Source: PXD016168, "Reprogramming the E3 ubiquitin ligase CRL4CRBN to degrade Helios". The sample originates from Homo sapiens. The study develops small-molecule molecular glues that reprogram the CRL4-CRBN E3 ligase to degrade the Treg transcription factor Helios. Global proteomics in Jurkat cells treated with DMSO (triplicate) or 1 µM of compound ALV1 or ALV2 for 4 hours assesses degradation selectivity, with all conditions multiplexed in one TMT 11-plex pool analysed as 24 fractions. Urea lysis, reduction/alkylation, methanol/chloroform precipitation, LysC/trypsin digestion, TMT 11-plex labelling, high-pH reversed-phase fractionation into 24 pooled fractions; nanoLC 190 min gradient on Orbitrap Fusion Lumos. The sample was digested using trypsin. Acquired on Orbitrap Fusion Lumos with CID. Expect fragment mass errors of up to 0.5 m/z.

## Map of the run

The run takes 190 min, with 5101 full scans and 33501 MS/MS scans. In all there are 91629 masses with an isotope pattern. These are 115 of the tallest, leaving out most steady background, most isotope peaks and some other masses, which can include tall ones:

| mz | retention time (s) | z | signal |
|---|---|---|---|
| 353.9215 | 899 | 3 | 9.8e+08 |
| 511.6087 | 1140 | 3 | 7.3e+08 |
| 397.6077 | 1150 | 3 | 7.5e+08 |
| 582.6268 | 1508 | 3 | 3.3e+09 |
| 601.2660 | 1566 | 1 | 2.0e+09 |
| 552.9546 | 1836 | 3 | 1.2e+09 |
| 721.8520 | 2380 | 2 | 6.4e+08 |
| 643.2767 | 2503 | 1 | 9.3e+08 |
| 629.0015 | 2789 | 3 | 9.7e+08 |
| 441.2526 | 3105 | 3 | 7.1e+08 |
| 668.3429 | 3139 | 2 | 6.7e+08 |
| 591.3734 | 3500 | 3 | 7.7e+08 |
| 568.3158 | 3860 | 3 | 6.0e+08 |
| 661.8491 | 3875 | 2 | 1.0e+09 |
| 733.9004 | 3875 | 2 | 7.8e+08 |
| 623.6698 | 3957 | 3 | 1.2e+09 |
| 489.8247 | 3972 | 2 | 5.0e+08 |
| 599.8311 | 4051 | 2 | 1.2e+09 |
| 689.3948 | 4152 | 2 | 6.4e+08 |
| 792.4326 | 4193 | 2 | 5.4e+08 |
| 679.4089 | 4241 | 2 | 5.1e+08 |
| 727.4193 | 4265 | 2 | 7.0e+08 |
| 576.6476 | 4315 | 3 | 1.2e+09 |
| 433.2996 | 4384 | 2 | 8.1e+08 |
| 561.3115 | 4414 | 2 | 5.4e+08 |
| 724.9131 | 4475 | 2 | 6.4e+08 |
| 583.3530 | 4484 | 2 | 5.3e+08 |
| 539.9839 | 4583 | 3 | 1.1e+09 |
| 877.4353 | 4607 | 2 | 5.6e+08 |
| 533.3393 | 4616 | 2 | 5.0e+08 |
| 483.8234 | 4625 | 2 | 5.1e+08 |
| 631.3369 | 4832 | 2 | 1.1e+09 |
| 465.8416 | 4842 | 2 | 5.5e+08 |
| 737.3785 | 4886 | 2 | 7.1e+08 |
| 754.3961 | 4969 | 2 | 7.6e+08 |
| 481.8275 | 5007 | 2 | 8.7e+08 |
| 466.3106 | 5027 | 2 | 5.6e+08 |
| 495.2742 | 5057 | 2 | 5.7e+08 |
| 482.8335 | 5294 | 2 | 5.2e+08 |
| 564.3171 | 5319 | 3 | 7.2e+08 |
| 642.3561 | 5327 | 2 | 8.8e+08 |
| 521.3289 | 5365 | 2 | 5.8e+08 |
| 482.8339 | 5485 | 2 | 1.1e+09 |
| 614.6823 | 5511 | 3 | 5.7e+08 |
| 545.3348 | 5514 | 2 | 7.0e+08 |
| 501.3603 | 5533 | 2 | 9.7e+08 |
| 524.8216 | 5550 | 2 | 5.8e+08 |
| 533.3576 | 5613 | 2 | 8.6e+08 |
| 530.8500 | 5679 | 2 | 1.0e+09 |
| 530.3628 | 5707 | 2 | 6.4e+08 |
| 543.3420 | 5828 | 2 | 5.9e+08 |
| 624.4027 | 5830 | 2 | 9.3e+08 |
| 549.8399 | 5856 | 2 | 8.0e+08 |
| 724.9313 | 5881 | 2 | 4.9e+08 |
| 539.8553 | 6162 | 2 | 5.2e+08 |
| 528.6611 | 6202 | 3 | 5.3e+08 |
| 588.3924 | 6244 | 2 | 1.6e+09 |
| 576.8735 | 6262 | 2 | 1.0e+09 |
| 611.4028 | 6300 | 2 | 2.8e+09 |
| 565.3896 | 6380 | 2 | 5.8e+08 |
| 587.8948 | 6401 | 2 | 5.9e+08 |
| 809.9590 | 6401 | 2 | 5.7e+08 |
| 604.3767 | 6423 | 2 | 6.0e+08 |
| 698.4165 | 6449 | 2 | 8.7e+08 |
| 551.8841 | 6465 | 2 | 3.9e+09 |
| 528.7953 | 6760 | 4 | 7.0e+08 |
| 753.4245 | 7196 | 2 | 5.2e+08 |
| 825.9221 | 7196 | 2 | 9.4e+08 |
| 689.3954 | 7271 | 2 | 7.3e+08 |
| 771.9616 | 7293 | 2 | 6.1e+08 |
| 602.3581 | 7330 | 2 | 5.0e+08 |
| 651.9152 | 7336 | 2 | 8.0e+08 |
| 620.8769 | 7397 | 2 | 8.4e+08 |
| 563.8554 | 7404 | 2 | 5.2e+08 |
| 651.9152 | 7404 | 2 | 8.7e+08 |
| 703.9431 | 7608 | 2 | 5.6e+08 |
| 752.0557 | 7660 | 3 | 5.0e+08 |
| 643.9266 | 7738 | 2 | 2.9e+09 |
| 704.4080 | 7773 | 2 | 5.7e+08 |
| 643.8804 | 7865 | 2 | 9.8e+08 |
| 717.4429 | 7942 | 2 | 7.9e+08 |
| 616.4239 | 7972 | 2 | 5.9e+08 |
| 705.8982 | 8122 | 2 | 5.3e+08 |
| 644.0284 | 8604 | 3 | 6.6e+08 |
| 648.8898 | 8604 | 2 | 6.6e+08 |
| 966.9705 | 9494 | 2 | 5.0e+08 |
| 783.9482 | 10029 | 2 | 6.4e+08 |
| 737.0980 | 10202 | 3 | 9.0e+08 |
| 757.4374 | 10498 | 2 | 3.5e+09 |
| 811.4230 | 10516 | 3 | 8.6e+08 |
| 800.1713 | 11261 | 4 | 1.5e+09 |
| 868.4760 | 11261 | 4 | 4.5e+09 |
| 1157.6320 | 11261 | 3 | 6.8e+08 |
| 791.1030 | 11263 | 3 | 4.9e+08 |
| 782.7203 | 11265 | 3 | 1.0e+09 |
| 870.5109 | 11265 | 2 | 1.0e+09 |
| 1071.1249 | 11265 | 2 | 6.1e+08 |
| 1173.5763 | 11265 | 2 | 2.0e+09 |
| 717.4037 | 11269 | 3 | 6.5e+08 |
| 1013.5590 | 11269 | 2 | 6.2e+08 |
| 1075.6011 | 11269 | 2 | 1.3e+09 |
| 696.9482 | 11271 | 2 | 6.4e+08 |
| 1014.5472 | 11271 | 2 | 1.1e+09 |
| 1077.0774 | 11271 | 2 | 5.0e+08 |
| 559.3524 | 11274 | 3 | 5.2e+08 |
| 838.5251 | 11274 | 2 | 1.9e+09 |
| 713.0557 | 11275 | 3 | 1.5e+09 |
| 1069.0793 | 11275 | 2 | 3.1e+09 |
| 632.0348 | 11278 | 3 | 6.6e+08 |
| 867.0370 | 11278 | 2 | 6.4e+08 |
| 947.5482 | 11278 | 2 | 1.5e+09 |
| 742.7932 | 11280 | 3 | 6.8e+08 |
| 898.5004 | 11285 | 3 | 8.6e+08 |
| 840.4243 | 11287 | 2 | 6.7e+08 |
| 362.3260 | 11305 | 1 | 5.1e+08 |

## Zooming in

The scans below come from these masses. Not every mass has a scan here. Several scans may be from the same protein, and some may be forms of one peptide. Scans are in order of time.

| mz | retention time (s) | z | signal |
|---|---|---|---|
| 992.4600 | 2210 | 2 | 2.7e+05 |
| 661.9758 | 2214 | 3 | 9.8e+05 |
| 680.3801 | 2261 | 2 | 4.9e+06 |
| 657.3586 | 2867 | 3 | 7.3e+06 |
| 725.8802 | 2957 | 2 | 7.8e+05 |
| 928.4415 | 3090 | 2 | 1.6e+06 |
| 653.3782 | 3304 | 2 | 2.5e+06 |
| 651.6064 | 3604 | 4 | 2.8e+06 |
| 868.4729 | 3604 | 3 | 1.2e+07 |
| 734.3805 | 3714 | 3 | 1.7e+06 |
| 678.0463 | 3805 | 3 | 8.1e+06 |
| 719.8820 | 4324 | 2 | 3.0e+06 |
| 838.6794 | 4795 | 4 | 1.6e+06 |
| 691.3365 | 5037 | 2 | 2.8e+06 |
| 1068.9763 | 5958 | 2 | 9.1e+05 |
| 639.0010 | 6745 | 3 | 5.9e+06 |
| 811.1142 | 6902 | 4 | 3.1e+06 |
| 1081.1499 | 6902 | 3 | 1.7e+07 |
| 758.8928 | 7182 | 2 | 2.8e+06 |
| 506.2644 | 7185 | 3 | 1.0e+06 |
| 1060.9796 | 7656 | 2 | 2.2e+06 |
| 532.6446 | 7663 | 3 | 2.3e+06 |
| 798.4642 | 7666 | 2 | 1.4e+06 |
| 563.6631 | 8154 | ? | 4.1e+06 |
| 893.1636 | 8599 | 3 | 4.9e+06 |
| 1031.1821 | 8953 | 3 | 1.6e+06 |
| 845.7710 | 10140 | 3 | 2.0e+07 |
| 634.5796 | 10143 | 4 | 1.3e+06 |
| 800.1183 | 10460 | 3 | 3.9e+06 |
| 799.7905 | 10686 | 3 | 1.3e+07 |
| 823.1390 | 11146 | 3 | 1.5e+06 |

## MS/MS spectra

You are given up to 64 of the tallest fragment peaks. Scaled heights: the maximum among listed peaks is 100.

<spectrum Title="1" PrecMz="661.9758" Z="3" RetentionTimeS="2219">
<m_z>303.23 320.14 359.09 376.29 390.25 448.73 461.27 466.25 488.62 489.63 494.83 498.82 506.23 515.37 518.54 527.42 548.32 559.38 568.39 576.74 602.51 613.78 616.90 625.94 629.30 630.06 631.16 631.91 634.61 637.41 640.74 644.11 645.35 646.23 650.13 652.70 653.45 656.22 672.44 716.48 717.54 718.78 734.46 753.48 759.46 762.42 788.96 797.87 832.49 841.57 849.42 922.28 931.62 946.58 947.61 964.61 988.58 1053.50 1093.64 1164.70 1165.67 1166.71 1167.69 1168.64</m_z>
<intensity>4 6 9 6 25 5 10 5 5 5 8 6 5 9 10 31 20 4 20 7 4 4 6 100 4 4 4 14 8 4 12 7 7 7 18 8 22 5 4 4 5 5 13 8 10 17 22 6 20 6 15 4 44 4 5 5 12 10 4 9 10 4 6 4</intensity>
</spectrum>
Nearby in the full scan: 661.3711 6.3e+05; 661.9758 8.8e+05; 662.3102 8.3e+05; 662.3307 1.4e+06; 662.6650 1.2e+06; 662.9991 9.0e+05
Best match: (+229.16)-VSVSDDVGM(+15.99)DADSASQR
Match probability: 0.99
Protein: Mediator of RNA polymerase II transcription subunit 13 (MED13, Q9UHV7)
Marked peaks: 303.23 -> y2 +QR | 390.25 -> y3 +S | 461.27 -> y4 +A | 548.32 -> y5 +S | 734.46 -> y7 +AD | 849.42 -> y8 +D | 498.82 -> y9^2+ +M(+15.99) | 1053.50 -> y10 +G | 527.42 -> y10^2+ | 576.74 -> y11^2+ +V | 515.37 -> b3 +(+229.16)-VSV | 602.51 -> b4 +S | 717.54 -> b5 +D | 832.49 -> b6 +D | 931.62 -> b7 +V | 988.58 -> b8 +G | 494.83 -> b8^2+ | 625.94 -> b10^2+ +M(+15.99)D | 762.42 -> b13^2+ +ADS | 797.87 -> b14^2+ +A | 841.57 -> b15^2+ +S | 788.96 -> b14-H2O^2+

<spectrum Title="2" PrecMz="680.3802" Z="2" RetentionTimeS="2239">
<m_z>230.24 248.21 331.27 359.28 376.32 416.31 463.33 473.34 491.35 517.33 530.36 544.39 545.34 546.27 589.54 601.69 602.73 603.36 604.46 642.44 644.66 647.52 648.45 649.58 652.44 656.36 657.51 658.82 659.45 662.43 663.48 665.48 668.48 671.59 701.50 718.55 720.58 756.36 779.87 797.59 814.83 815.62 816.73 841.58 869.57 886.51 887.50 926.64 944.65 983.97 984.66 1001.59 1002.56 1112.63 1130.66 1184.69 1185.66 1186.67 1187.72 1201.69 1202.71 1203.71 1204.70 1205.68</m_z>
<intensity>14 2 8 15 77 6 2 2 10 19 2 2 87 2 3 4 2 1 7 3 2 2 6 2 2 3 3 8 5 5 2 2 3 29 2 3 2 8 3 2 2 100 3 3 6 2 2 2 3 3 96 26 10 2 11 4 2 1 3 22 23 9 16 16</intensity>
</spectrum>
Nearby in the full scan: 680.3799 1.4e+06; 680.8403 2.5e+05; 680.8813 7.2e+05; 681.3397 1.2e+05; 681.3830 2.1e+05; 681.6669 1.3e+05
Best match: (+229.16)-EGEPNLDK(+229.16)
Match probability: 0.99
Protein: E3 ubiquitin-protein ligase UBR5 (UBR5, O95071)
Marked peaks: 376.32 -> y1 +K(+229.16) | 491.35 -> y2 +D | 604.46 -> y3 +L | 718.55 -> y4 +N | 815.62 -> y5 +P | 944.65 -> y6 +E | 1001.59 -> y7 +G | 359.28 -> b1 +(+229.16)-E | 416.31 -> b2 +G | 545.34 -> b3 +E | 642.44 -> b4 +P | 756.36 -> b5 +N | 869.57 -> b6 +L | 984.66 -> b7 +D | 926.64 -> y6-H2O | 331.27 -> a1 | 517.33 -> a3 | 841.58 -> a6 | 671.59 -> prec-H2O^2+ | 546.27 -> b3 iso1 | 816.73 -> y5 iso1 | 1002.56 -> y7 iso1

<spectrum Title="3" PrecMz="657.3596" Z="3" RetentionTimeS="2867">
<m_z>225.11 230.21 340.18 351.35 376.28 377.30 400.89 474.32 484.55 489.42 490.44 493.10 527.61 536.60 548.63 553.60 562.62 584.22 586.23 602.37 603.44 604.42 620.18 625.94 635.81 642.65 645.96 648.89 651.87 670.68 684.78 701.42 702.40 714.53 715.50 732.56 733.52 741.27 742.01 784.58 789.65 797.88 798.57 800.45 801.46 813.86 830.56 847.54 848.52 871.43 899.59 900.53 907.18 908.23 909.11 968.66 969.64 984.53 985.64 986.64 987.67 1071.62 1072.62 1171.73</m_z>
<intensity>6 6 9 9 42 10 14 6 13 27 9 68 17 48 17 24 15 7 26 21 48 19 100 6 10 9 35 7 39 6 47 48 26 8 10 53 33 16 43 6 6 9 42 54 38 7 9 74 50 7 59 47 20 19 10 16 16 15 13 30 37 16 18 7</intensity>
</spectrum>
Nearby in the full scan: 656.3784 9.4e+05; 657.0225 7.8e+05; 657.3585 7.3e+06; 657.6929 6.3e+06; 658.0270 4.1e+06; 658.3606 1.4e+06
Best match: (+229.16)-DEQVVVSHDENLK(+229.16)
Match probability: 0.99
Protein: Lysophospholipase D GDPD1 (GDPD1, Q8N9F7)
Marked peaks: 376.28 -> y1 +K(+229.16) | 489.42 -> y2 +L | 603.44 -> y3 +N | 732.56 -> y4 +E | 847.54 -> y5 +D | 984.53 -> y6 +H | 493.10 -> y6^2+ | 1071.62 -> y7 +S | 536.60 -> y7^2+ | 586.23 -> y8^2+ +V | 635.81 -> y9^2+ +V | 813.86 -> y12^2+ +EQV | 474.32 -> b2 +(+229.16)-DE | 602.37 -> b3 +Q | 701.42 -> b4 +V | 351.35 -> b4^2+ | 800.45 -> b5 +V | 400.89 -> b5^2+ | 899.59 -> b6 +V | 986.64 -> b7 +S | 562.62 -> b8^2+ +H | 620.18 -> b9^2+ +D | 741.27 -> b11^2+ +EN | 797.88 -> b12^2+ +L | 714.53 -> y4-H2O | 715.50 -> y4-NH3 | 830.56 -> y5-NH3 | 584.22 -> b3-H2O | 553.60 -> b8-H2O^2+ | 684.78 -> b10^2+ or y10^2+ | 377.30 -> y1 iso1 | 490.44 -> y2 iso1 | 604.42 -> y3 iso1 | 702.40 -> b4 iso1 | 848.52 -> y5 iso1

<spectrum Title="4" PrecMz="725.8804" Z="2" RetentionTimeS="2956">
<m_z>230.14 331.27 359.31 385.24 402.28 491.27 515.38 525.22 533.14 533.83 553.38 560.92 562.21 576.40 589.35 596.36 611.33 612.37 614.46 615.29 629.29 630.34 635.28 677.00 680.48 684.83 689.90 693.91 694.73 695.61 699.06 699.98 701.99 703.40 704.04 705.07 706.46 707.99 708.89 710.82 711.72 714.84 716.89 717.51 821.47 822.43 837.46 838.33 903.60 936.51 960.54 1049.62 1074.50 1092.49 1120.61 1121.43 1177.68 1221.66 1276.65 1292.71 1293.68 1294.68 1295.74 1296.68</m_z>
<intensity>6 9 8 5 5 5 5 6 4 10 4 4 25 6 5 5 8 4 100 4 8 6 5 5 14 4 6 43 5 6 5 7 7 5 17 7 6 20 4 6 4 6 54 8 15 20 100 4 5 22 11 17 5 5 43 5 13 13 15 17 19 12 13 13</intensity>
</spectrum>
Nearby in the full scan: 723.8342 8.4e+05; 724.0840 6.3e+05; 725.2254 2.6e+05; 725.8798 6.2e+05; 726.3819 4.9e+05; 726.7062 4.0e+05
Best match: (+229.16)-TC(+57.02)GSSDVLAGVR
Match probability: 0.99
Protein: Diacylglycerol kinase theta (DGKQ, P52824)
Marked peaks: 402.28 -> y4 | 515.38 -> y5 +L | 614.46 -> y6 +V | 903.60 -> y9 +SSD | 960.54 -> y10 +G | 1120.61 -> y11 +C(+57.02) | 560.92 -> y11^2+ | 491.27 -> b2 +(+229.16)-TC(+57.02) | 635.28 -> b4 +GS | 837.46 -> b6 +SD | 936.51 -> b7 +V | 1049.62 -> b8 +L | 1177.68 -> b10 +AG | 1276.65 -> b11 +V | 385.24 -> y4-NH3 | 331.27 -> y3 or b1 | 716.89 -> prec-H2O^2+ | 615.29 -> y6 iso1 | 838.33 -> b6 iso1 | 1121.43 -> y11 iso1

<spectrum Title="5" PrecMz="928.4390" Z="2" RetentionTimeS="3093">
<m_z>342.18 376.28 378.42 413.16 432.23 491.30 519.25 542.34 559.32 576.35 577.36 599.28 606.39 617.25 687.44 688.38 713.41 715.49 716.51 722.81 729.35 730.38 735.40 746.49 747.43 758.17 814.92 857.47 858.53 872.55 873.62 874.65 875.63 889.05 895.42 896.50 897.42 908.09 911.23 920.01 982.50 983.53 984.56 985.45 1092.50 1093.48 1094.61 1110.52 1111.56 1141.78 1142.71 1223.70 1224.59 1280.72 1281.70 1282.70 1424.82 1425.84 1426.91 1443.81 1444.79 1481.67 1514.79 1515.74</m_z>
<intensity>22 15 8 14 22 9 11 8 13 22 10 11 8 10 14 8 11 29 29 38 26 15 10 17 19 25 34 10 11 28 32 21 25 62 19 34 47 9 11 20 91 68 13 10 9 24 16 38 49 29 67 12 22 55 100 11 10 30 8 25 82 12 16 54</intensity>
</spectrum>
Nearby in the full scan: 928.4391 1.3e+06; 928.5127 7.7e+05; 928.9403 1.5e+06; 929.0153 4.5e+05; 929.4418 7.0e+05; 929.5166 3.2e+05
Best match: NNIAYGLQSC(+57.02)EDDK(+229.16)
Match probability: 0.99
Protein: Antigen peptide transporter 2 (TAP2, Q03519)
Marked peaks: 376.28 -> y1 +K(+229.16) | 491.30 -> y2 +D | 606.39 -> y3 +D | 735.40 -> y4 +E | 895.42 -> y5 +C(+57.02) | 982.50 -> y6 +S | 1110.52 -> y7 +Q | 1223.70 -> y8 +L | 1280.72 -> y9 +G | 1443.81 -> y10 +Y | 722.81 -> y10^2+ | 1514.79 -> y11 +A | 758.17 -> y11^2+ | 342.18 -> b3 +NNI | 413.16 -> b4 +A | 576.35 -> b5 +Y | 746.49 -> b7 +GL | 1092.50 -> y7-H2O | 559.32 -> b5-NH3 | 729.35 -> b7-NH3 | 857.47 -> b8-NH3 | 1093.48 -> y7-NH3 or a10 | 577.36 -> b5 iso1 | 730.38 -> b7-NH3 iso1 | 983.53 -> y6 iso1

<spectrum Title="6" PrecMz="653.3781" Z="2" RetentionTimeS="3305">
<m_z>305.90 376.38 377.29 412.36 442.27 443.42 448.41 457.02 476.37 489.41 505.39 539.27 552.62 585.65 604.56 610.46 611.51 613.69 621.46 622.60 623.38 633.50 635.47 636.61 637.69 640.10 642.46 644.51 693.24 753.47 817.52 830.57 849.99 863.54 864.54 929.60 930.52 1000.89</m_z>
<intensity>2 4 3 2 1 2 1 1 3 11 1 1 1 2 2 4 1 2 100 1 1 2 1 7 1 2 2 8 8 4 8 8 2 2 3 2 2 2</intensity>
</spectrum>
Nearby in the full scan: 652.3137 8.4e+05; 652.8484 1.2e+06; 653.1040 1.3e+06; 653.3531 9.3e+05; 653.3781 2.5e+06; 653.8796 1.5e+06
Best match: (+229.16)-M(+15.99)VPEDIK(+229.16)
Match probability: 0.80
Other contenders: another sequence or form, 0.20
Marked peaks: 376.38 -> y1 +K(+229.16) | 489.41 -> y2 +I | 830.57 -> y5 +PED | 929.60 -> y6 +V | 377.29 -> b1 +(+229.16)-M(+15.99) | 476.37 -> b2 +V | 817.52 -> b5 +PED | 644.51 -> prec-H2O^2+

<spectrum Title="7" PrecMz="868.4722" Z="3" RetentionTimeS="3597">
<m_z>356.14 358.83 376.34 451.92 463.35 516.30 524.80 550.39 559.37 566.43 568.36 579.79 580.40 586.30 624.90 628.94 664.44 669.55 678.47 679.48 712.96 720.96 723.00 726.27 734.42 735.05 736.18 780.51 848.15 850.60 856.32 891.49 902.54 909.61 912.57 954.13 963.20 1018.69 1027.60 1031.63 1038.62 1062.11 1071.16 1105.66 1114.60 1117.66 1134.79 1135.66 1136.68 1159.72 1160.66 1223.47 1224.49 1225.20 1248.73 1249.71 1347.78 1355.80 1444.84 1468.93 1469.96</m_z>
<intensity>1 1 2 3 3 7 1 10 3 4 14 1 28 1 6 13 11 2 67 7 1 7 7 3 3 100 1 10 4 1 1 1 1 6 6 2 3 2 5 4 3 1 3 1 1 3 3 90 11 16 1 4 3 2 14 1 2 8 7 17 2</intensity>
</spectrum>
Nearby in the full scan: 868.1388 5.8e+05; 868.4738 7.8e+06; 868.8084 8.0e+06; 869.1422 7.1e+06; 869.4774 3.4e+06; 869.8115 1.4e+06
Best match: (+229.16)-K(+229.16)EGEEQPVLPEETESSK(+229.16)
Match probability: 0.99
Protein: E3 ubiquitin-protein ligase UBR5 (UBR5, O95071)
Marked peaks: 376.34 -> y1 +K(+229.16) | 463.35 -> y2 +S | 550.39 -> y3 +S | 780.51 -> y5 +TE | 909.61 -> y6 +E | 1038.62 -> y7 +E | 1135.66 -> y8 +P | 568.36 -> y8^2+ | 1248.73 -> y9 +L | 624.90 -> y9^2+ | 1347.78 -> y10 +V | 1444.84 -> y11 +P | 723.00 -> y11^2+ | 451.92 -> b4^2+ | 1031.63 -> b5 +E | 516.30 -> b5^2+ | 1159.72 -> b6 +Q | 580.40 -> b6^2+ | 628.94 -> b7^2+ +P | 1355.80 -> b8 +V | 678.47 -> b8^2+ | 1468.93 -> b9 +L | 735.05 -> b9^2+ | 848.15 -> b11^2+ +PE | 912.57 -> b12^2+ +E | 963.20 -> b13^2+ +T | 1027.60 -> b14^2+ +E | 1071.16 -> b15^2+ +S | 1117.66 -> y8-H2O | 1136.68 -> y8 iso1 | 1160.66 -> b6 iso1 | 1249.71 -> y9 iso1 | 1469.96 -> b9 iso1

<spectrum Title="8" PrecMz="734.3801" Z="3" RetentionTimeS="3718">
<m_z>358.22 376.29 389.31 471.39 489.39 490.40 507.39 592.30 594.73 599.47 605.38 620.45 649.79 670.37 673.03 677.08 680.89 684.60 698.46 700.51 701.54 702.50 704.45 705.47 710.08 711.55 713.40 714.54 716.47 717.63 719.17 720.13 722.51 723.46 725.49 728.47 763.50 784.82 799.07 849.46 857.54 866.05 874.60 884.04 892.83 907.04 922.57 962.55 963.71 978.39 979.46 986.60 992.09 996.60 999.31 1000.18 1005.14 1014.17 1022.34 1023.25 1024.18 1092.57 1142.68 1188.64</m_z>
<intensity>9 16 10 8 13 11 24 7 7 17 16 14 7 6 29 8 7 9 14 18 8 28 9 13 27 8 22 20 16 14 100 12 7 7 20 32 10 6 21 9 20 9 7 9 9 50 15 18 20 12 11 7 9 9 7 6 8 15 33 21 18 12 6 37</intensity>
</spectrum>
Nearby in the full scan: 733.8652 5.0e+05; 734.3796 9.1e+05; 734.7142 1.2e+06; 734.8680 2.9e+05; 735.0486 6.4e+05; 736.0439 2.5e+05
Best match: (+229.16)-QLQEERPELS(+27.99)ESELTR
Match probability: 0.75
Other contenders: (+229.16)-QLQEERPELSES(+27.99)ELTR, 0.10; another sequence or form, 0.15
Protein: Nucleolar transcription factor 1 (UBTF, P17480)
Marked peaks for the first candidate: 389.31 -> y3 +LTR | 605.38 -> y5 +SE | 849.46 -> y7 +S(+27.99)E | 962.55 -> y8 +L | 1188.64 -> y10 +PE | 594.73 -> y10^2+ | 673.03 -> y11^2+ +R | 866.05 -> y14^2+ +QEE | 922.57 -> y15^2+ +L | 358.22 -> b1 +(+229.16)-Q | 471.39 -> b2 +L | 599.47 -> b3 +Q | 728.47 -> b4 +E | 857.54 -> b5 +E | 507.39 -> b6^2+ +R | 620.45 -> b8^2+ +PE | 677.08 -> b9^2+ +L | 799.07 -> b11^2+ +S(+27.99)E | 907.04 -> b13^2+ +SE | 963.71 -> b14^2+ +L | 1014.17 -> b15^2+ +T | 996.60 -> b6-NH3 | 725.49 -> b10-H2O^2+ | 1005.14 -> b15-H2O^2+ | 700.51 -> a4

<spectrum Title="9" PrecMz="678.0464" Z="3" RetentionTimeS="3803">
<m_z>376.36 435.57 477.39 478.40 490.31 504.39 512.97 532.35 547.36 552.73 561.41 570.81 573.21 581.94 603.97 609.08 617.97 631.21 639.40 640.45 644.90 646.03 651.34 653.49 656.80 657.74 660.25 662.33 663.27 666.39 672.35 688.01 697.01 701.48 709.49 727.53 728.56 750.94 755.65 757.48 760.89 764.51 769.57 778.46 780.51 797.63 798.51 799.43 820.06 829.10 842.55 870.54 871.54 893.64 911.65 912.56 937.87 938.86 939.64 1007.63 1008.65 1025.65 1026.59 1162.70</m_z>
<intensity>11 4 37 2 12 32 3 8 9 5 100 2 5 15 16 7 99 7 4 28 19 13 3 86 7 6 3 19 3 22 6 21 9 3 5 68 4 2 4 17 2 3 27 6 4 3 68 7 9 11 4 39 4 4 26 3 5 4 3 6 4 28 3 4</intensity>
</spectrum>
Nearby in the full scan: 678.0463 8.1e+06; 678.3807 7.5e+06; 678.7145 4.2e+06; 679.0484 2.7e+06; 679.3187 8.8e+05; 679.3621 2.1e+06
Best match: (+229.16)-QSSPQLHNLASYTK(+229.16)
Match probability: 0.99
Protein: Dynamin-binding protein (DNMBP, Q6XZF7)
Marked peaks: 376.36 -> y1 +K(+229.16) | 477.39 -> y2 +T | 640.45 -> y3 +Y | 727.53 -> y4 +S | 798.51 -> y5 +A | 911.65 -> y6 +L | 1025.65 -> y7 +N | 1162.70 -> y8 +H | 581.94 -> y8^2+ | 750.94 -> y11^2+ +PQL | 532.35 -> b3 +(+229.16)-QSS | 757.48 -> b5 +PQ | 870.54 -> b6 +L | 1007.63 -> b7 +H | 561.41 -> b8^2+ +N | 617.97 -> b9^2+ +L | 653.49 -> b10^2+ +A | 697.01 -> b11^2+ +S | 778.46 -> b12^2+ +Y | 709.49 -> y4-H2O | 780.51 -> y5-H2O | 893.64 -> y6-H2O | 688.01 -> b11-H2O^2+ | 769.57 -> b12-H2O^2+ | 820.06 -> b13-H2O^2+ | 842.55 -> a6 | 504.39 -> a3 or b7^2+ | 829.10 -> b13^2+ or y13-H2O^2+ | 478.40 -> y2 iso1 | 728.56 -> y4 iso1 | 799.43 -> y5 iso1 | 871.54 -> b6 iso1 | 912.56 -> y6 iso1 | 1026.59 -> y7 iso1

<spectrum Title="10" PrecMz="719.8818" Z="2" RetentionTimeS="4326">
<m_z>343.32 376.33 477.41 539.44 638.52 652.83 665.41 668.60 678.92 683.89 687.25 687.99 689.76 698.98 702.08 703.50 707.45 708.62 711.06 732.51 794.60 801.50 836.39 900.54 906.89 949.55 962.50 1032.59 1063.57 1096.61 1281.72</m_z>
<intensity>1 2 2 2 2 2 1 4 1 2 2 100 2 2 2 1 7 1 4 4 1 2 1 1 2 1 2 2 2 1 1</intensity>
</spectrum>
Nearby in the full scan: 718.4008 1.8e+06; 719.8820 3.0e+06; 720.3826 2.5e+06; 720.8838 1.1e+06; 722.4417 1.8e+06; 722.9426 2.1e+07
Best match: (+229.16)-LM(+15.99)LEPYGSQR
Match probability: 0.90
Protein: Mediator of RNA polymerase II transcription subunit 13 (MED13, Q9UHV7)
Marked peaks: 707.45 -> y6 | 732.51 -> b4 | 711.06 -> prec-H2O^2+ | 708.62 -> y6 iso1

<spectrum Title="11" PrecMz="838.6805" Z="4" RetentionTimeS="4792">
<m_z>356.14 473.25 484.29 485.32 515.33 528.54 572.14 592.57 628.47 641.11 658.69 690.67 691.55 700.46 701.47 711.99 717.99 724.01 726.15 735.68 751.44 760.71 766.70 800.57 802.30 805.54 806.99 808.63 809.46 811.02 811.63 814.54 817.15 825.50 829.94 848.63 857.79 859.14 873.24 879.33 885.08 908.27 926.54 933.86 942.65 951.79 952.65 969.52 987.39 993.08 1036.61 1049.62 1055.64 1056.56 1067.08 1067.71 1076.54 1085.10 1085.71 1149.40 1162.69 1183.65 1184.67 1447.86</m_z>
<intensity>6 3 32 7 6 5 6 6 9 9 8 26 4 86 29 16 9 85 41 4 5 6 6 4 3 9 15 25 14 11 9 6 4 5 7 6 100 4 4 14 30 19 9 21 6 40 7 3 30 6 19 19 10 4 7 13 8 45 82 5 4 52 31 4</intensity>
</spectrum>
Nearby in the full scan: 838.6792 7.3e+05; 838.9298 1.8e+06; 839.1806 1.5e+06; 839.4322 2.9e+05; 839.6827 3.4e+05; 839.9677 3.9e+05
Best match: no confident match

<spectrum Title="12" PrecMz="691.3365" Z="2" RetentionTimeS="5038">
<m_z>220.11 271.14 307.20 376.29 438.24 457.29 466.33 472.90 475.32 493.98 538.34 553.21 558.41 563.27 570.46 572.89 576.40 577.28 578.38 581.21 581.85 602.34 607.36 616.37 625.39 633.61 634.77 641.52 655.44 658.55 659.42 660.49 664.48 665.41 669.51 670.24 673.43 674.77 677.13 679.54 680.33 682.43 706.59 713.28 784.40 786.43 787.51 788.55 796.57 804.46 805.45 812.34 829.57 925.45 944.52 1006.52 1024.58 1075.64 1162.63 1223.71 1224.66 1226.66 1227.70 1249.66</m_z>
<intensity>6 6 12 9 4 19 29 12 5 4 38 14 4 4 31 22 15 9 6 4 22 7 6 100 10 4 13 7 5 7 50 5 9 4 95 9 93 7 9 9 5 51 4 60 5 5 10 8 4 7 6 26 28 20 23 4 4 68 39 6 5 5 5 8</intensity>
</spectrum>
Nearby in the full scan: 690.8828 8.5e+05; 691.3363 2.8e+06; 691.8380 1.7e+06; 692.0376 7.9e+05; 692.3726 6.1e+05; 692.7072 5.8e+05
Best match: (+229.16)-GAVLVC(+57.02)DMSSN
Match probability: 0.99
Protein: Phosphoserine aminotransferase (PSAT1, Q9Y617)
Marked peaks: 220.11 -> y2 +SN | 307.20 -> y3 +S | 438.24 -> y4 +M | 553.21 -> y5 +D | 713.28 -> y6 +C(+57.02) | 812.34 -> y7 +V | 925.45 -> y8 +L | 1024.58 -> y9 +V | 457.29 -> b3 +(+229.16)-GAV | 570.46 -> b4 +L | 669.51 -> b5 +V | 829.57 -> b6 +C(+57.02) | 944.52 -> b7 +D | 1075.64 -> b8 +M | 1162.63 -> b9 +S | 1249.66 -> b10 +S | 1006.52 -> y9-H2O | 641.52 -> a5 | 682.43 -> prec-H2O^2+

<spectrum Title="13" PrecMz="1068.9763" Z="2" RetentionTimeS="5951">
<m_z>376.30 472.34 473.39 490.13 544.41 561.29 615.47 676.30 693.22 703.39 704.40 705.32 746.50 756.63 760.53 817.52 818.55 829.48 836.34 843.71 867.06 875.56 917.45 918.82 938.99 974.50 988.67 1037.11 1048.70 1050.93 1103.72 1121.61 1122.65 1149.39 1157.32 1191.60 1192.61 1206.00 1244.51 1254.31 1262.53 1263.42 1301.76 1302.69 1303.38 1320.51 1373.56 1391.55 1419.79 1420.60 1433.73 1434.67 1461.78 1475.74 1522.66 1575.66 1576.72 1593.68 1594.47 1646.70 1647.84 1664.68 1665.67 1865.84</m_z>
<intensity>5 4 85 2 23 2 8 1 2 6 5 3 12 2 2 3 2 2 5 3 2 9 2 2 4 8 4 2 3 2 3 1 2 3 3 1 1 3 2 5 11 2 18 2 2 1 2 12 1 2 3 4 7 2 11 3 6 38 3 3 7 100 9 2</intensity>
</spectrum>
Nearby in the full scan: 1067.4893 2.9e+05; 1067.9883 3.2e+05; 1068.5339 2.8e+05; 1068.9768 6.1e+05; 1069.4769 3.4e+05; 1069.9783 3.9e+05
Best match: (+42.01)-M(+15.99)NGEADC(+57.02)PTDLEMAAPK(+229.16)
Match probability: 0.99
Protein: Nucleolar transcription factor 1 (UBTF, P17480)
Marked peaks: 376.30 -> y1 +K(+229.16) | 473.39 -> y2 +P | 544.41 -> y3 +A | 615.47 -> y4 +A | 746.50 -> y5 +M | 875.56 -> y6 +E | 988.67 -> y7 +L | 1103.72 -> y8 +D | 1301.76 -> y10 +PT | 1461.78 -> y11 +C(+57.02) | 1647.84 -> y13 +AD | 917.45 -> y15^2+ +GE | 974.50 -> y16^2+ +N | 561.29 -> b5 | 676.30 -> b6 +D | 836.34 -> b7 +C(+57.02) | 1149.39 -> b10 +PTD | 1262.53 -> b11 +L | 1391.55 -> b12 +E | 1522.66 -> b13 +M | 1593.68 -> b14 +A | 1664.68 -> b15 +A | 472.34 -> b4-H2O | 1244.51 -> b11-H2O | 1373.56 -> b12-H2O | 1575.66 -> b14-H2O | 1646.70 -> b15-H2O | 1263.42 -> b11 iso1 | 1302.69 -> y10 iso1 | 1665.67 -> b15 iso1

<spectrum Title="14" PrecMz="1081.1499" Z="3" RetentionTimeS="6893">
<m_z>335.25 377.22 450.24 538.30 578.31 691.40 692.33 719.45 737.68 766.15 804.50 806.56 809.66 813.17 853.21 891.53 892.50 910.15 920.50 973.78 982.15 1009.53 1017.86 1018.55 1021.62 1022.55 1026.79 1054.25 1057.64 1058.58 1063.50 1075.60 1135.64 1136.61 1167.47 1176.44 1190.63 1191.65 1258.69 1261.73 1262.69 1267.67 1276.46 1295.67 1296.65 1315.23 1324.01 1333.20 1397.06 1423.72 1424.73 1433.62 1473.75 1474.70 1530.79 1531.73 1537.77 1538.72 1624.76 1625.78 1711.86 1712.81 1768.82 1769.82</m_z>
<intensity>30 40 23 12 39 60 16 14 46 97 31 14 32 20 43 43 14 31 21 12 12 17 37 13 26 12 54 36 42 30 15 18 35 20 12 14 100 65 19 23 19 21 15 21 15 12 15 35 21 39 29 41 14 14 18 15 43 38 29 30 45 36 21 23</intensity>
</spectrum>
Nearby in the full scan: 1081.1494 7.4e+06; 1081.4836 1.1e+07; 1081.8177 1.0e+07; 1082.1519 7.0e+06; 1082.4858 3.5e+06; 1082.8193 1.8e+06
Best match: (+229.16)-FPGTSSNTNC(+57.02)QNSSGPDADPSSLLQDC(+57.02)R
Match probability: 0.99
Protein: E3 ubiquitin-protein ligase UBR5 (UBR5, O95071)
Marked peaks: 335.25 -> y2 +C(+57.02)R | 450.24 -> y3 +D | 578.31 -> y4 +Q | 691.40 -> y5 +L | 804.50 -> y6 +L | 891.53 -> y7 +S | 1075.60 -> y9 +PS | 538.30 -> y9^2+ | 1190.63 -> y10 +D | 1261.73 -> y11 +A | 1473.75 -> y13 +PD | 737.68 -> y13^2+ | 1530.79 -> y14 +G | 766.15 -> y14^2+ | 809.66 -> y15^2+ +S | 853.21 -> y16^2+ +S | 910.15 -> y17^2+ +N | 1054.25 -> y19^2+ +C(+57.02)Q | 377.22 -> b1 +(+229.16)-F | 719.45 -> b5 | 806.56 -> b6 +S | 920.50 -> b7 +N | 1021.62 -> b8 +T | 1135.64 -> b9 +N | 1295.67 -> b10 +C(+57.02) | 1423.72 -> b11 +Q | 1537.77 -> b12 +N | 1624.76 -> b13 +S | 813.17 -> b13^2+ | 1711.86 -> b14 +S | 1768.82 -> b15 +G | 1026.79 -> b18^2+ +PDA | 1176.44 -> b21^2+ +DPS | 1276.46 -> b23^2+ +SL | 1397.06 -> b25^2+ +LQ | 982.15 -> b17-H2O^2+ | 692.33 -> y5 iso1 | 892.50 -> y7 iso1 | 1022.55 -> b8 iso1 | 1136.61 -> b9 iso1 | 1191.65 -> y10 iso1 | 1262.69 -> y11 iso1 | 1296.65 -> b10 iso1 | 1424.73 -> b11 iso1 | 1474.70 -> y13 iso1 | 1531.73 -> y14 iso1 | 1538.72 -> b12 iso1 | 1625.78 -> b13 iso1 | 1712.81 -> b14 iso1 | 1769.82 -> b15 iso1

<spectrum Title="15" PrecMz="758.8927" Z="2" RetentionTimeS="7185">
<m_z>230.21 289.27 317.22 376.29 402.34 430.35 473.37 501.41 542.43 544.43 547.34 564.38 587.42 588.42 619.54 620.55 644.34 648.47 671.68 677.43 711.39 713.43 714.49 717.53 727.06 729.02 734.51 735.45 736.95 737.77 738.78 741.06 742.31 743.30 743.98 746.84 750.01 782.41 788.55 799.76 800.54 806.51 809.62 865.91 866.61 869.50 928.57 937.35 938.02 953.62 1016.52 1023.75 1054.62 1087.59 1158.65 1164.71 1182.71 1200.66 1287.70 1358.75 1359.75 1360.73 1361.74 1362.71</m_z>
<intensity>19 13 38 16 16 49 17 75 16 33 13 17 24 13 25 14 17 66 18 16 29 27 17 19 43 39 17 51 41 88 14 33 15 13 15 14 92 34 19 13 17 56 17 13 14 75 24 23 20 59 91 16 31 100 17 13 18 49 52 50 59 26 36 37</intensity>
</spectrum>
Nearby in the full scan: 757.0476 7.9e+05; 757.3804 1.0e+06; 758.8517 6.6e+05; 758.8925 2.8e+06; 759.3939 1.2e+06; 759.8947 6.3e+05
Best match: (+229.16)-SLAFSAFTQC(+57.02)R
Match probability: 0.99
Protein: Mediator of RNA polymerase II transcription subunit 13 (MED13, Q9UHV7)
Marked peaks: 564.38 -> y4 | 711.39 -> y5 +F | 782.41 -> y6 +A | 869.50 -> y7 +S | 1016.52 -> y8 +F | 1087.59 -> y9 +A | 544.43 -> y9^2+ | 1200.66 -> y10 +L | 317.22 -> b1 +(+229.16)-S | 430.35 -> b2 +L | 501.41 -> b3 +A | 648.47 -> b4 +F | 735.45 -> b5 +S | 806.51 -> b6 +A | 953.62 -> b7 +F | 1054.62 -> b8 +T | 1182.71 -> b9 +Q | 547.34 -> y4-NH3 | 717.53 -> b5-H2O | 788.55 -> b6-H2O | 1164.71 -> b9-H2O | 289.27 -> a1 | 402.34 -> a2 | 473.37 -> a3 | 750.01 -> prec-H2O^2+

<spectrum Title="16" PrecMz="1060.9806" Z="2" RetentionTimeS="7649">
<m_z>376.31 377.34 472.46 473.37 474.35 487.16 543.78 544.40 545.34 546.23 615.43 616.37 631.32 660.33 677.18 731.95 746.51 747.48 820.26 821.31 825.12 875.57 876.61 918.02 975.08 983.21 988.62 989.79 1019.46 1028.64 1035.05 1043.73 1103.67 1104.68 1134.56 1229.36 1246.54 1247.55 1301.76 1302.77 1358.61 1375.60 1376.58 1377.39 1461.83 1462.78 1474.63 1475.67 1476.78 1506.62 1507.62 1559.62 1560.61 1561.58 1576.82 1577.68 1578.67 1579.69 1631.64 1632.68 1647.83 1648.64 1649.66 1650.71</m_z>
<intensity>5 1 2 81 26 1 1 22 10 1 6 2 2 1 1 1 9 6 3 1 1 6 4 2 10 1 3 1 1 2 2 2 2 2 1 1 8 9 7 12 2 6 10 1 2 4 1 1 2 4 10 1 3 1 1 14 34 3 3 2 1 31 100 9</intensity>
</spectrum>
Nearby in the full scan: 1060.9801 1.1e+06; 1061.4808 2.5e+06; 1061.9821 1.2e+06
Compared with scan 13, this peptide measures about 15.99 Da lighter. The peaks in common include that scan's y1, y2, y3, y4, y5, y6, y7 and y10. Moved by the same mass: that scan's b7 to 820.26, b11 to 1246.54, b12 to 1375.60, b13 to 1506.62, b14 to 1577.68.
Best match: (+42.01)-MNGEADC(+57.02)PTDLEMAAPK(+229.16)
Match probability: 0.99
Protein: Nucleolar transcription factor 1 (UBTF, P17480)
Marked peaks: 376.31 -> y1 +K(+229.16) | 473.37 -> y2 +P | 544.40 -> y3 +A | 615.43 -> y4 +A | 746.51 -> y5 +M | 875.57 -> y6 +E | 988.62 -> y7 +L | 1301.76 -> y10 +PTD | 820.26 -> b7 | 1246.54 -> b11 | 1375.60 -> b12 +E | 1506.62 -> b13 +M | 1577.68 -> b14 +A | 1648.64 -> b15 +A | 1560.61 -> b14-NH3 | 1631.64 -> b15-NH3 | 377.34 -> y1 iso1 | 616.37 -> y4 iso1 | 821.31 -> b7 iso1 | 989.79 -> y7 iso1 | 1561.58 -> b14-NH3 iso1 | 1632.68 -> b15-NH3 iso1

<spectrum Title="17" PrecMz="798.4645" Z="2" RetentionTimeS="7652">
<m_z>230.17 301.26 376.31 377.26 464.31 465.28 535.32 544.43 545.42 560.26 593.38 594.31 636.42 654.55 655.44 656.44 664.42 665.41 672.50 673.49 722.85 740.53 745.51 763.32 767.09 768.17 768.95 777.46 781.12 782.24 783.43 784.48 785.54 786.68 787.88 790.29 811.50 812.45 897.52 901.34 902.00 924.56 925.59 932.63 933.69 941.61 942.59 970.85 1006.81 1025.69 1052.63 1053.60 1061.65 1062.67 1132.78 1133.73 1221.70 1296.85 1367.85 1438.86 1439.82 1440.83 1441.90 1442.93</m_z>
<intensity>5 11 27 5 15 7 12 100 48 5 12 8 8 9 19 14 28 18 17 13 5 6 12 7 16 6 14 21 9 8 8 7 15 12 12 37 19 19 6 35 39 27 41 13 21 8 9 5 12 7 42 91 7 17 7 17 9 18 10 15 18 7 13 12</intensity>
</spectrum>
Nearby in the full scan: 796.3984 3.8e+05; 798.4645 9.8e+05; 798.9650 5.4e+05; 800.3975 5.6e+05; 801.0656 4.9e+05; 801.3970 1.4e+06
Best match: (+229.16)-AYAEFLQPAK(+229.16)
Match probability: 0.99
Protein: Coiled-coil domain-containing protein R3HCC1L (R3HCC1L, Q7Z5L2)
Marked peaks: 376.31 -> y1 +K(+229.16) | 544.43 -> y3 +PA | 672.50 -> y4 +Q | 785.54 -> y5 +L | 932.63 -> y6 +F | 1061.65 -> y7 +E | 301.26 -> b1 +(+229.16)-A | 464.31 -> b2 +Y | 535.32 -> b3 +A | 664.42 -> b4 +E | 811.50 -> b5 +F | 924.56 -> b6 +L | 1052.63 -> b7 +Q | 654.55 -> y4-H2O | 655.44 -> y4-NH3 | 636.42 -> a4 | 377.26 -> y1 iso1 | 545.42 -> y3 iso1

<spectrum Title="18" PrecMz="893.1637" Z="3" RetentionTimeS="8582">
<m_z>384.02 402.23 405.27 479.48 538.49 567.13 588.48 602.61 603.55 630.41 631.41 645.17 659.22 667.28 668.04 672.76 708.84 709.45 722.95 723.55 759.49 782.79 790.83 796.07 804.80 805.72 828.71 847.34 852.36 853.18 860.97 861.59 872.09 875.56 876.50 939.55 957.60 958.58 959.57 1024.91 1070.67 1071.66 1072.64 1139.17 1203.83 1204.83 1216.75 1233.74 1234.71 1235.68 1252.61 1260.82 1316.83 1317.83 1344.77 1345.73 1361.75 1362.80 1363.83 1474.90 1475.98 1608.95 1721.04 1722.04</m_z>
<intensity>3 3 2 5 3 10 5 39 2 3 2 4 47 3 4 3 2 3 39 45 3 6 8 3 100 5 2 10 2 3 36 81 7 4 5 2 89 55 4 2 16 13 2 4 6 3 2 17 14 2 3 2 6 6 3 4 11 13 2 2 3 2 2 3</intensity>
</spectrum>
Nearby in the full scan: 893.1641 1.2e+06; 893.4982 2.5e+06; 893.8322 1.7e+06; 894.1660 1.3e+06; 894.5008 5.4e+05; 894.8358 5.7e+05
Best match: (+229.16)-K(+229.16)VAASC(+57.02)GAIQYIPTELDQVR
Match probability: 0.99
Protein: Eukaryotic translation initiation factor 3 subunit M (EIF3M, Q7L2H7)
Marked peaks: 402.23 -> y3 +QVR | 630.41 -> y5 +LD | 759.49 -> y6 +E | 957.60 -> y8 +PT | 479.48 -> y8^2+ | 1070.67 -> y9 +I | 1233.74 -> y10 +Y | 1361.75 -> y11 +Q | 1474.90 -> y12 +I | 828.71 -> b4 | 538.49 -> b6^2+ +SC(+57.02) | 567.13 -> b7^2+ +G | 1203.83 -> b8 +A | 602.61 -> b8^2+ | 1316.83 -> b9 +I | 659.22 -> b9^2+ | 722.95 -> b10^2+ +Q | 804.80 -> b11^2+ +Y | 1721.04 -> b12 +I | 860.97 -> b12^2+ | 1344.77 -> y11-NH3 | 958.58 -> y8 iso1 | 1071.66 -> y9 iso1 | 1204.83 -> b8 iso1 | 1234.71 -> y10 iso1 | 1317.83 -> b9 iso1 | 1345.73 -> y11-NH3 iso1

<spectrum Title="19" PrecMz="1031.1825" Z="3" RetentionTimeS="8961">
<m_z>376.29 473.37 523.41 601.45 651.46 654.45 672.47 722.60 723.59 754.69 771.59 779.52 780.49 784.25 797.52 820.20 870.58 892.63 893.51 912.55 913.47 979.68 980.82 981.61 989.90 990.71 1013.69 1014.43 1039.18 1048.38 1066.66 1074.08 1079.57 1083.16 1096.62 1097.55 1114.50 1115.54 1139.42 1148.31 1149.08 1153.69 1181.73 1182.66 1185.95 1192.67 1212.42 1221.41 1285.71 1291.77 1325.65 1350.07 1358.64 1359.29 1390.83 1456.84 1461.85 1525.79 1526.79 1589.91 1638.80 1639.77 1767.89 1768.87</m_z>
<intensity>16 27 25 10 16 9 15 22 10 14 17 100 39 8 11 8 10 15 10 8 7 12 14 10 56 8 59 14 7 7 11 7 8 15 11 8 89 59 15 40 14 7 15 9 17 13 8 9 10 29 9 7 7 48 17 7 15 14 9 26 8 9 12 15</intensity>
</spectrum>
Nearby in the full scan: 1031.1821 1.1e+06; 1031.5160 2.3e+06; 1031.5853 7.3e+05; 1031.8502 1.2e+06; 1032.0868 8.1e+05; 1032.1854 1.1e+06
Best match: (+229.16)-EYGSMDTTPGGTVLEGNSSSIGAQFK(+229.16)
Match probability: 0.99
Protein: Mediator of RNA polymerase II transcription subunit 13 (MED13, Q9UHV7)
Marked peaks: 376.29 -> y1 +K(+229.16) | 523.41 -> y2 +F | 651.46 -> y3 +Q | 722.60 -> y4 +A | 779.52 -> y5 +G | 892.63 -> y6 +I | 979.68 -> y7 +S | 1066.66 -> y8 +S | 1153.69 -> y9 +S | 784.25 -> y13^2+ | 989.90 -> y18^2+ | 1148.31 -> y21^2+ +DTT | 1285.71 -> y24^2+ +GSM | 797.52 -> b5 | 1114.50 -> b8 +DTT | 1325.65 -> b11 +PGG | 1525.79 -> b13 +TV | 1638.80 -> b14 +L | 820.20 -> b14^2+ | 1767.89 -> b15 +E | 1013.69 -> b18^2+ +GNS | 1185.95 -> b22^2+ | 1221.41 -> b23^2+ +A | 980.82 -> y18-H2O^2+ | 1096.62 -> b8-H2O | 754.69 -> b13-H2O^2+ | 723.59 -> y4 iso1 | 780.49 -> y5 iso1 | 893.51 -> y6 iso1 | 1097.55 -> b8-H2O iso1 | 1115.54 -> b8 iso1 | 1526.79 -> b13 iso1 | 1639.77 -> b14 iso1 | 1768.87 -> b15 iso1

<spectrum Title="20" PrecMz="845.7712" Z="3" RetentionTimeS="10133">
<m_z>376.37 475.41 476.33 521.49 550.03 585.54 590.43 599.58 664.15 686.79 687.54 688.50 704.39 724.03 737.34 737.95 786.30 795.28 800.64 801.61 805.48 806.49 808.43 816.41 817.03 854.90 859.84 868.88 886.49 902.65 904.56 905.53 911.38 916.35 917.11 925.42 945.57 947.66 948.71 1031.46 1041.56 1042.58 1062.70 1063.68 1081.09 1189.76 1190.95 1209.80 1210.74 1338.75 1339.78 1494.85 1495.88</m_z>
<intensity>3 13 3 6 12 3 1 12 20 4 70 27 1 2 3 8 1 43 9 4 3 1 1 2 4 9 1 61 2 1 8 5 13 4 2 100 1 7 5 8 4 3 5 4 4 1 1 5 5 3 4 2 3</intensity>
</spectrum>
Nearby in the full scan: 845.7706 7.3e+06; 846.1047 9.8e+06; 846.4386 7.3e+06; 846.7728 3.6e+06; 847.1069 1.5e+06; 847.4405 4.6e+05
Best match: (+229.16)-C(+57.02)ANETVHGVEFDFIPDVK(+229.16)
Match probability: 0.99
Protein: Phosphoserine aminotransferase (PSAT1, Q9Y617)
Marked peaks: 376.37 -> y1 +K(+229.16) | 475.41 -> y2 +V | 590.43 -> y3 +D | 687.54 -> y4 +P | 800.64 -> y5 +I | 947.66 -> y6 +F | 1062.70 -> y7 +D | 1209.80 -> y8 +F | 1338.75 -> y9 +E | 1494.85 -> y11 +GV | 704.39 -> b4 | 805.48 -> b5 +T | 904.56 -> b6 +V | 1041.56 -> b7 +H | 521.49 -> b7^2+ | 550.03 -> b8^2+ +G | 599.58 -> b9^2+ +V | 664.15 -> b10^2+ +E | 737.34 -> b11^2+ +F | 795.28 -> b12^2+ +D | 868.88 -> b13^2+ +F | 925.42 -> b14^2+ +I | 476.33 -> y2 iso1 | 688.50 -> y4 iso1 | 801.61 -> y5 iso1 | 806.49 -> b5 iso1 | 905.53 -> b6 iso1 | 1042.58 -> b7 iso1 | 1063.68 -> y7 iso1

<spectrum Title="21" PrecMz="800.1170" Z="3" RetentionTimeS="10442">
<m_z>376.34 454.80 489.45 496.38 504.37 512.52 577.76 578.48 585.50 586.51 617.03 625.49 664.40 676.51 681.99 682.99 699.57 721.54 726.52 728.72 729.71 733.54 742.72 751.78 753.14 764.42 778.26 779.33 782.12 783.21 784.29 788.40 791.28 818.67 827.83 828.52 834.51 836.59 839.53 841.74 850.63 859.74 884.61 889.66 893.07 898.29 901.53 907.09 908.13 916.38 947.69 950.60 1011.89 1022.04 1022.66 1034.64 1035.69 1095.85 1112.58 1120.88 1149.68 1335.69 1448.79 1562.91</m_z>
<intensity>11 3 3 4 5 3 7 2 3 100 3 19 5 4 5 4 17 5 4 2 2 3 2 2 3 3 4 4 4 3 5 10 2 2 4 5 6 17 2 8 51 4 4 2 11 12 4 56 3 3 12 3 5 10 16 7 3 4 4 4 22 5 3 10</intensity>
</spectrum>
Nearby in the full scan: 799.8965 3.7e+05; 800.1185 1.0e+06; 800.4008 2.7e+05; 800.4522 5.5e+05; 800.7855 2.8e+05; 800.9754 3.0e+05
Best match: (+229.16)-FSQELLSN(+0.98)GELNHLPLK(+229.16)
Match probability: 0.98
Protein: Nucleolar transcription factor 1 (UBTF, P17480)
Marked peaks: 376.34 -> y1 +K(+229.16) | 489.45 -> y2 +L | 586.51 -> y3 +P | 699.57 -> y4 +L | 836.59 -> y5 +H | 950.60 -> y6 +N | 625.49 -> y9^2+ +GEL | 726.52 -> y11^2+ +SN(+0.98) | 839.53 -> y13^2+ +LL | 721.54 -> b4 | 834.51 -> b5 +L | 947.69 -> b6 +L | 1034.64 -> b7 +S | 1149.68 -> b8 +N(+0.98) | 1335.69 -> b10 +GE | 1448.79 -> b11 +L | 1562.91 -> b12 +N | 782.12 -> b12^2+ | 850.63 -> b13^2+ +H | 907.09 -> b14^2+ +L | 818.67 -> y5-H2O | 898.29 -> b14-H2O^2+ | 1035.69 -> b7 iso1

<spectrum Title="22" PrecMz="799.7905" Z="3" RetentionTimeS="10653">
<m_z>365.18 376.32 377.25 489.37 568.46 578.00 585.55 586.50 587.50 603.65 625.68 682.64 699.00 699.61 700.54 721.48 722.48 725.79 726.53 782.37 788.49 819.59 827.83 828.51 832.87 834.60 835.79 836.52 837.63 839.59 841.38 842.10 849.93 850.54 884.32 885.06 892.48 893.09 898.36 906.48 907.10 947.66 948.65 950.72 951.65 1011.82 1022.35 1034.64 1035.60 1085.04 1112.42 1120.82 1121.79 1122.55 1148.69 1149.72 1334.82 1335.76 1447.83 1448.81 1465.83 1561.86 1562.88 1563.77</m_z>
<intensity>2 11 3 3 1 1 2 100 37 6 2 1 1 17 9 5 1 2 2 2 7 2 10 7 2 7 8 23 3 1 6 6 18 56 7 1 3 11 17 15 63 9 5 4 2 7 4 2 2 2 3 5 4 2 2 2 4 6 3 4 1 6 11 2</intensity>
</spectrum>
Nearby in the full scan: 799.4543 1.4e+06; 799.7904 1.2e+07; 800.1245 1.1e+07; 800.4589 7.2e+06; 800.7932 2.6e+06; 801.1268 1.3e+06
Against scan 21, this peptide measures about 0.98 Da lighter. Recurring here: that scan's b6, b7, y1, y2, y3, y4, y5 and y6.
Best match: (+229.16)-FSQELLSNGELNHLPLK(+229.16)
Match probability: 0.99
Protein: Nucleolar transcription factor 1 (UBTF, P17480)
Marked peaks: 376.32 -> y1 +K(+229.16) | 489.37 -> y2 +L | 586.50 -> y3 +P | 699.61 -> y4 +L | 836.52 -> y5 +H | 950.72 -> y6 +N | 721.48 -> b4 | 834.60 -> b5 +L | 947.66 -> b6 +L | 1034.64 -> b7 +S | 1148.69 -> b8 +N | 603.65 -> b9^2+ +G | 1334.82 -> b10 +E | 1447.83 -> b11 +L | 1561.86 -> b12 +N | 849.93 -> b13^2+ +H | 906.48 -> b14^2+ +L | 1011.82 -> b16^2+ +PL | 898.36 -> b14-NH3^2+ | 587.50 -> y3 iso1 | 700.54 -> y4 iso1 | 722.48 -> b4 iso1 | 837.63 -> y5 iso1 | 948.65 -> b6 iso1 | 951.65 -> y6 iso1

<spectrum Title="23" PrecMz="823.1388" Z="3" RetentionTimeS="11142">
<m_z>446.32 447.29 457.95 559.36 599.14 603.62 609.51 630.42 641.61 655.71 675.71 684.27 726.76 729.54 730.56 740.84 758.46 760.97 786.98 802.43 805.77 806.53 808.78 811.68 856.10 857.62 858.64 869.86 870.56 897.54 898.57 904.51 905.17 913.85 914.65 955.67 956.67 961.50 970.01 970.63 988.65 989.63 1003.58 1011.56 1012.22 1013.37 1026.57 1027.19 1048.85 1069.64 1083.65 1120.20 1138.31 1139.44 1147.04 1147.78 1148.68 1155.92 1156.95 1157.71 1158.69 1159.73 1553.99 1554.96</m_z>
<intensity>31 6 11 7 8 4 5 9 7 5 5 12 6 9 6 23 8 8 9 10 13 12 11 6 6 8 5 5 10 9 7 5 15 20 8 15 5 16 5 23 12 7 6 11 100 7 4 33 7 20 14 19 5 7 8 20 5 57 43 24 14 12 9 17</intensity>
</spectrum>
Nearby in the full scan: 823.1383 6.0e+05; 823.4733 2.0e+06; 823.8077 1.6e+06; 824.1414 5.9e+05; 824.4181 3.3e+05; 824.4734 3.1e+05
Best match: (+229.16)-TDLAQRPANLGLMQSLLLQR
Match probability: 0.99
Protein: [Pyruvate dehydrogenase [acetyl-transferring]]-phosphatase 2, mitochondrial (PDP2, Q9P2J9)
Marked peaks: 729.54 -> y6 | 857.62 -> y7 +Q | 988.65 -> y8 +M | 1553.99 -> y14 | 446.32 -> b2 +(+229.16)-TD | 559.36 -> b3 +L | 630.42 -> b4 +A | 758.46 -> b5 +Q | 457.95 -> b6^2+ +R | 599.14 -> b9^2+ +PAN | 655.71 -> b10^2+ +L | 684.27 -> b11^2+ +G | 740.84 -> b12^2+ +L | 913.85 -> b15^2+ +MQS | 970.01 -> b16^2+ +L | 1026.57 -> b17^2+ +L | 1147.04 -> b19^2+ +LQ | 897.54 -> b6-NH3 | 904.51 -> b15-H2O^2+ | 1138.31 -> b19-H2O^2+ | 1011.56 -> b7 or y18^2+ | 447.29 -> b2 iso1 | 858.64 -> y7 iso1 | 989.63 -> y8 iso1

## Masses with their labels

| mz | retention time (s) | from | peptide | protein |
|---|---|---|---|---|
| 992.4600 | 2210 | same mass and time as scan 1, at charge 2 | (+229.16)-VSVSDDVGM(+15.99)DADSASQR | MED13 |
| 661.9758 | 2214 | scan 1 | (+229.16)-VSVSDDVGM(+15.99)DADSASQR | MED13 |
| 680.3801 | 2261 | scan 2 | (+229.16)-EGEPNLDK(+229.16) | UBR5 |
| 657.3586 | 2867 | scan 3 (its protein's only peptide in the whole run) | (+229.16)-DEQVVVSHDENLK(+229.16) | GDPD1 (rests on one peptide) |
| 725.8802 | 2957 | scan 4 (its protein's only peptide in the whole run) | (+229.16)-TC(+57.02)GSSDVLAGVR | DGKQ (rests on one peptide) |
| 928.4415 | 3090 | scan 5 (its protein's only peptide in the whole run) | NNIAYGLQSC(+57.02)EDDK(+229.16) | TAP2 (rests on one peptide) |
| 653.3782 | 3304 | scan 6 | (+229.16)-M(+15.99)VPEDIK(+229.16) (uncertain) | - |
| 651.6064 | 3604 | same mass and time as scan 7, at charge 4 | (+229.16)-K(+229.16)EGEEQPVLPEETESSK(+229.16) | UBR5 |
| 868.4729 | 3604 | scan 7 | (+229.16)-K(+229.16)EGEEQPVLPEETESSK(+229.16) | UBR5 |
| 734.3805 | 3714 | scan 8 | (+229.16)-QLQEERPELS(+27.99)ESELTR (site uncertain) | UBTF |
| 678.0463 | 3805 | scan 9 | (+229.16)-QSSPQLHNLASYTK(+229.16) | DNMBP |
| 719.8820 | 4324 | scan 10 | (+229.16)-LM(+15.99)LEPYGSQR | MED13 |
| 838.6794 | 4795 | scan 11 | unknown | - |
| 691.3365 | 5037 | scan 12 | (+229.16)-GAVLVC(+57.02)DMSSN | PSAT1 |
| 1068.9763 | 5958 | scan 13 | (+42.01)-M(+15.99)NGEADC(+57.02)PTDLEMAAPK(+229.16) | UBTF |
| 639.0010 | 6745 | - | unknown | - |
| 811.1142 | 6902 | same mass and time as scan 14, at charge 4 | (+229.16)-FPGTSSNTNC(+57.02)QNSSGPDADPSSLLQDC(+57.02)R | UBR5 |
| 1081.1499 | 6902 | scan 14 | (+229.16)-FPGTSSNTNC(+57.02)QNSSGPDADPSSLLQDC(+57.02)R | UBR5 |
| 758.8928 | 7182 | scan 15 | (+229.16)-SLAFSAFTQC(+57.02)R | MED13 |
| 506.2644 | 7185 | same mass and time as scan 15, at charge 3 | (+229.16)-SLAFSAFTQC(+57.02)R | MED13 |
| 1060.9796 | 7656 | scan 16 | (+42.01)-MNGEADC(+57.02)PTDLEMAAPK(+229.16) | UBTF |
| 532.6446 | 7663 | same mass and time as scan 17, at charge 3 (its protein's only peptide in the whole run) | (+229.16)-AYAEFLQPAK(+229.16) | R3HCC1L (rests on one peptide) |
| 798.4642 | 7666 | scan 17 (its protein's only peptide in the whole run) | (+229.16)-AYAEFLQPAK(+229.16) | R3HCC1L (rests on one peptide) |
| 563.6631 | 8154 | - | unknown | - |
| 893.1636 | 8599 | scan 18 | (+229.16)-K(+229.16)VAASC(+57.02)GAIQYIPTELDQVR | EIF3M |
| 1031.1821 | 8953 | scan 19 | (+229.16)-EYGSMDTTPGGTVLEGNSSSIGAQFK(+229.16) | MED13 |
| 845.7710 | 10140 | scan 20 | (+229.16)-C(+57.02)ANETVHGVEFDFIPDVK(+229.16) | PSAT1 |
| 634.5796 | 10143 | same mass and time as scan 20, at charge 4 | (+229.16)-C(+57.02)ANETVHGVEFDFIPDVK(+229.16) | PSAT1 |
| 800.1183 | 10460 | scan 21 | (+229.16)-FSQELLSN(+0.98)GELNHLPLK(+229.16) | UBTF |
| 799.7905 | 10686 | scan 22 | (+229.16)-FSQELLSNGELNHLPLK(+229.16) | UBTF |
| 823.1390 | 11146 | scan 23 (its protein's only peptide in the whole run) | (+229.16)-TDLAQRPANLGLMQSLLLQR | PDP2 (rests on one peptide) |

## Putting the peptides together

- Scans 1, 10, 15 and 19: 4 peptides of Mediator of RNA polymerase II transcription subunit 13 (MED13, Q9UHV7). These scans cover residues 480-496, 856-881, 1358-1367 and 1713-1723 of its 2174 residues.
- Scans 2, 7 and 14: 3 peptides of E3 ubiquitin-protein ligase UBR5 (UBR5, O95071). These scans cover residues 338-345, 682-709 and 2120-2136 of its 2799 residues.
- Scans 8, 13, 16, 21 and 22: 3 peptides of Nucleolar transcription factor 1 (UBTF, P17480). These scans cover residues 1-17, 424-439 and 578-594 of its 764 residues.
- Scans 12 and 20: 2 peptides of Phosphoserine aminotransferase (PSAT1, Q9Y617). These scans cover residues 152-180 of its 370 residues.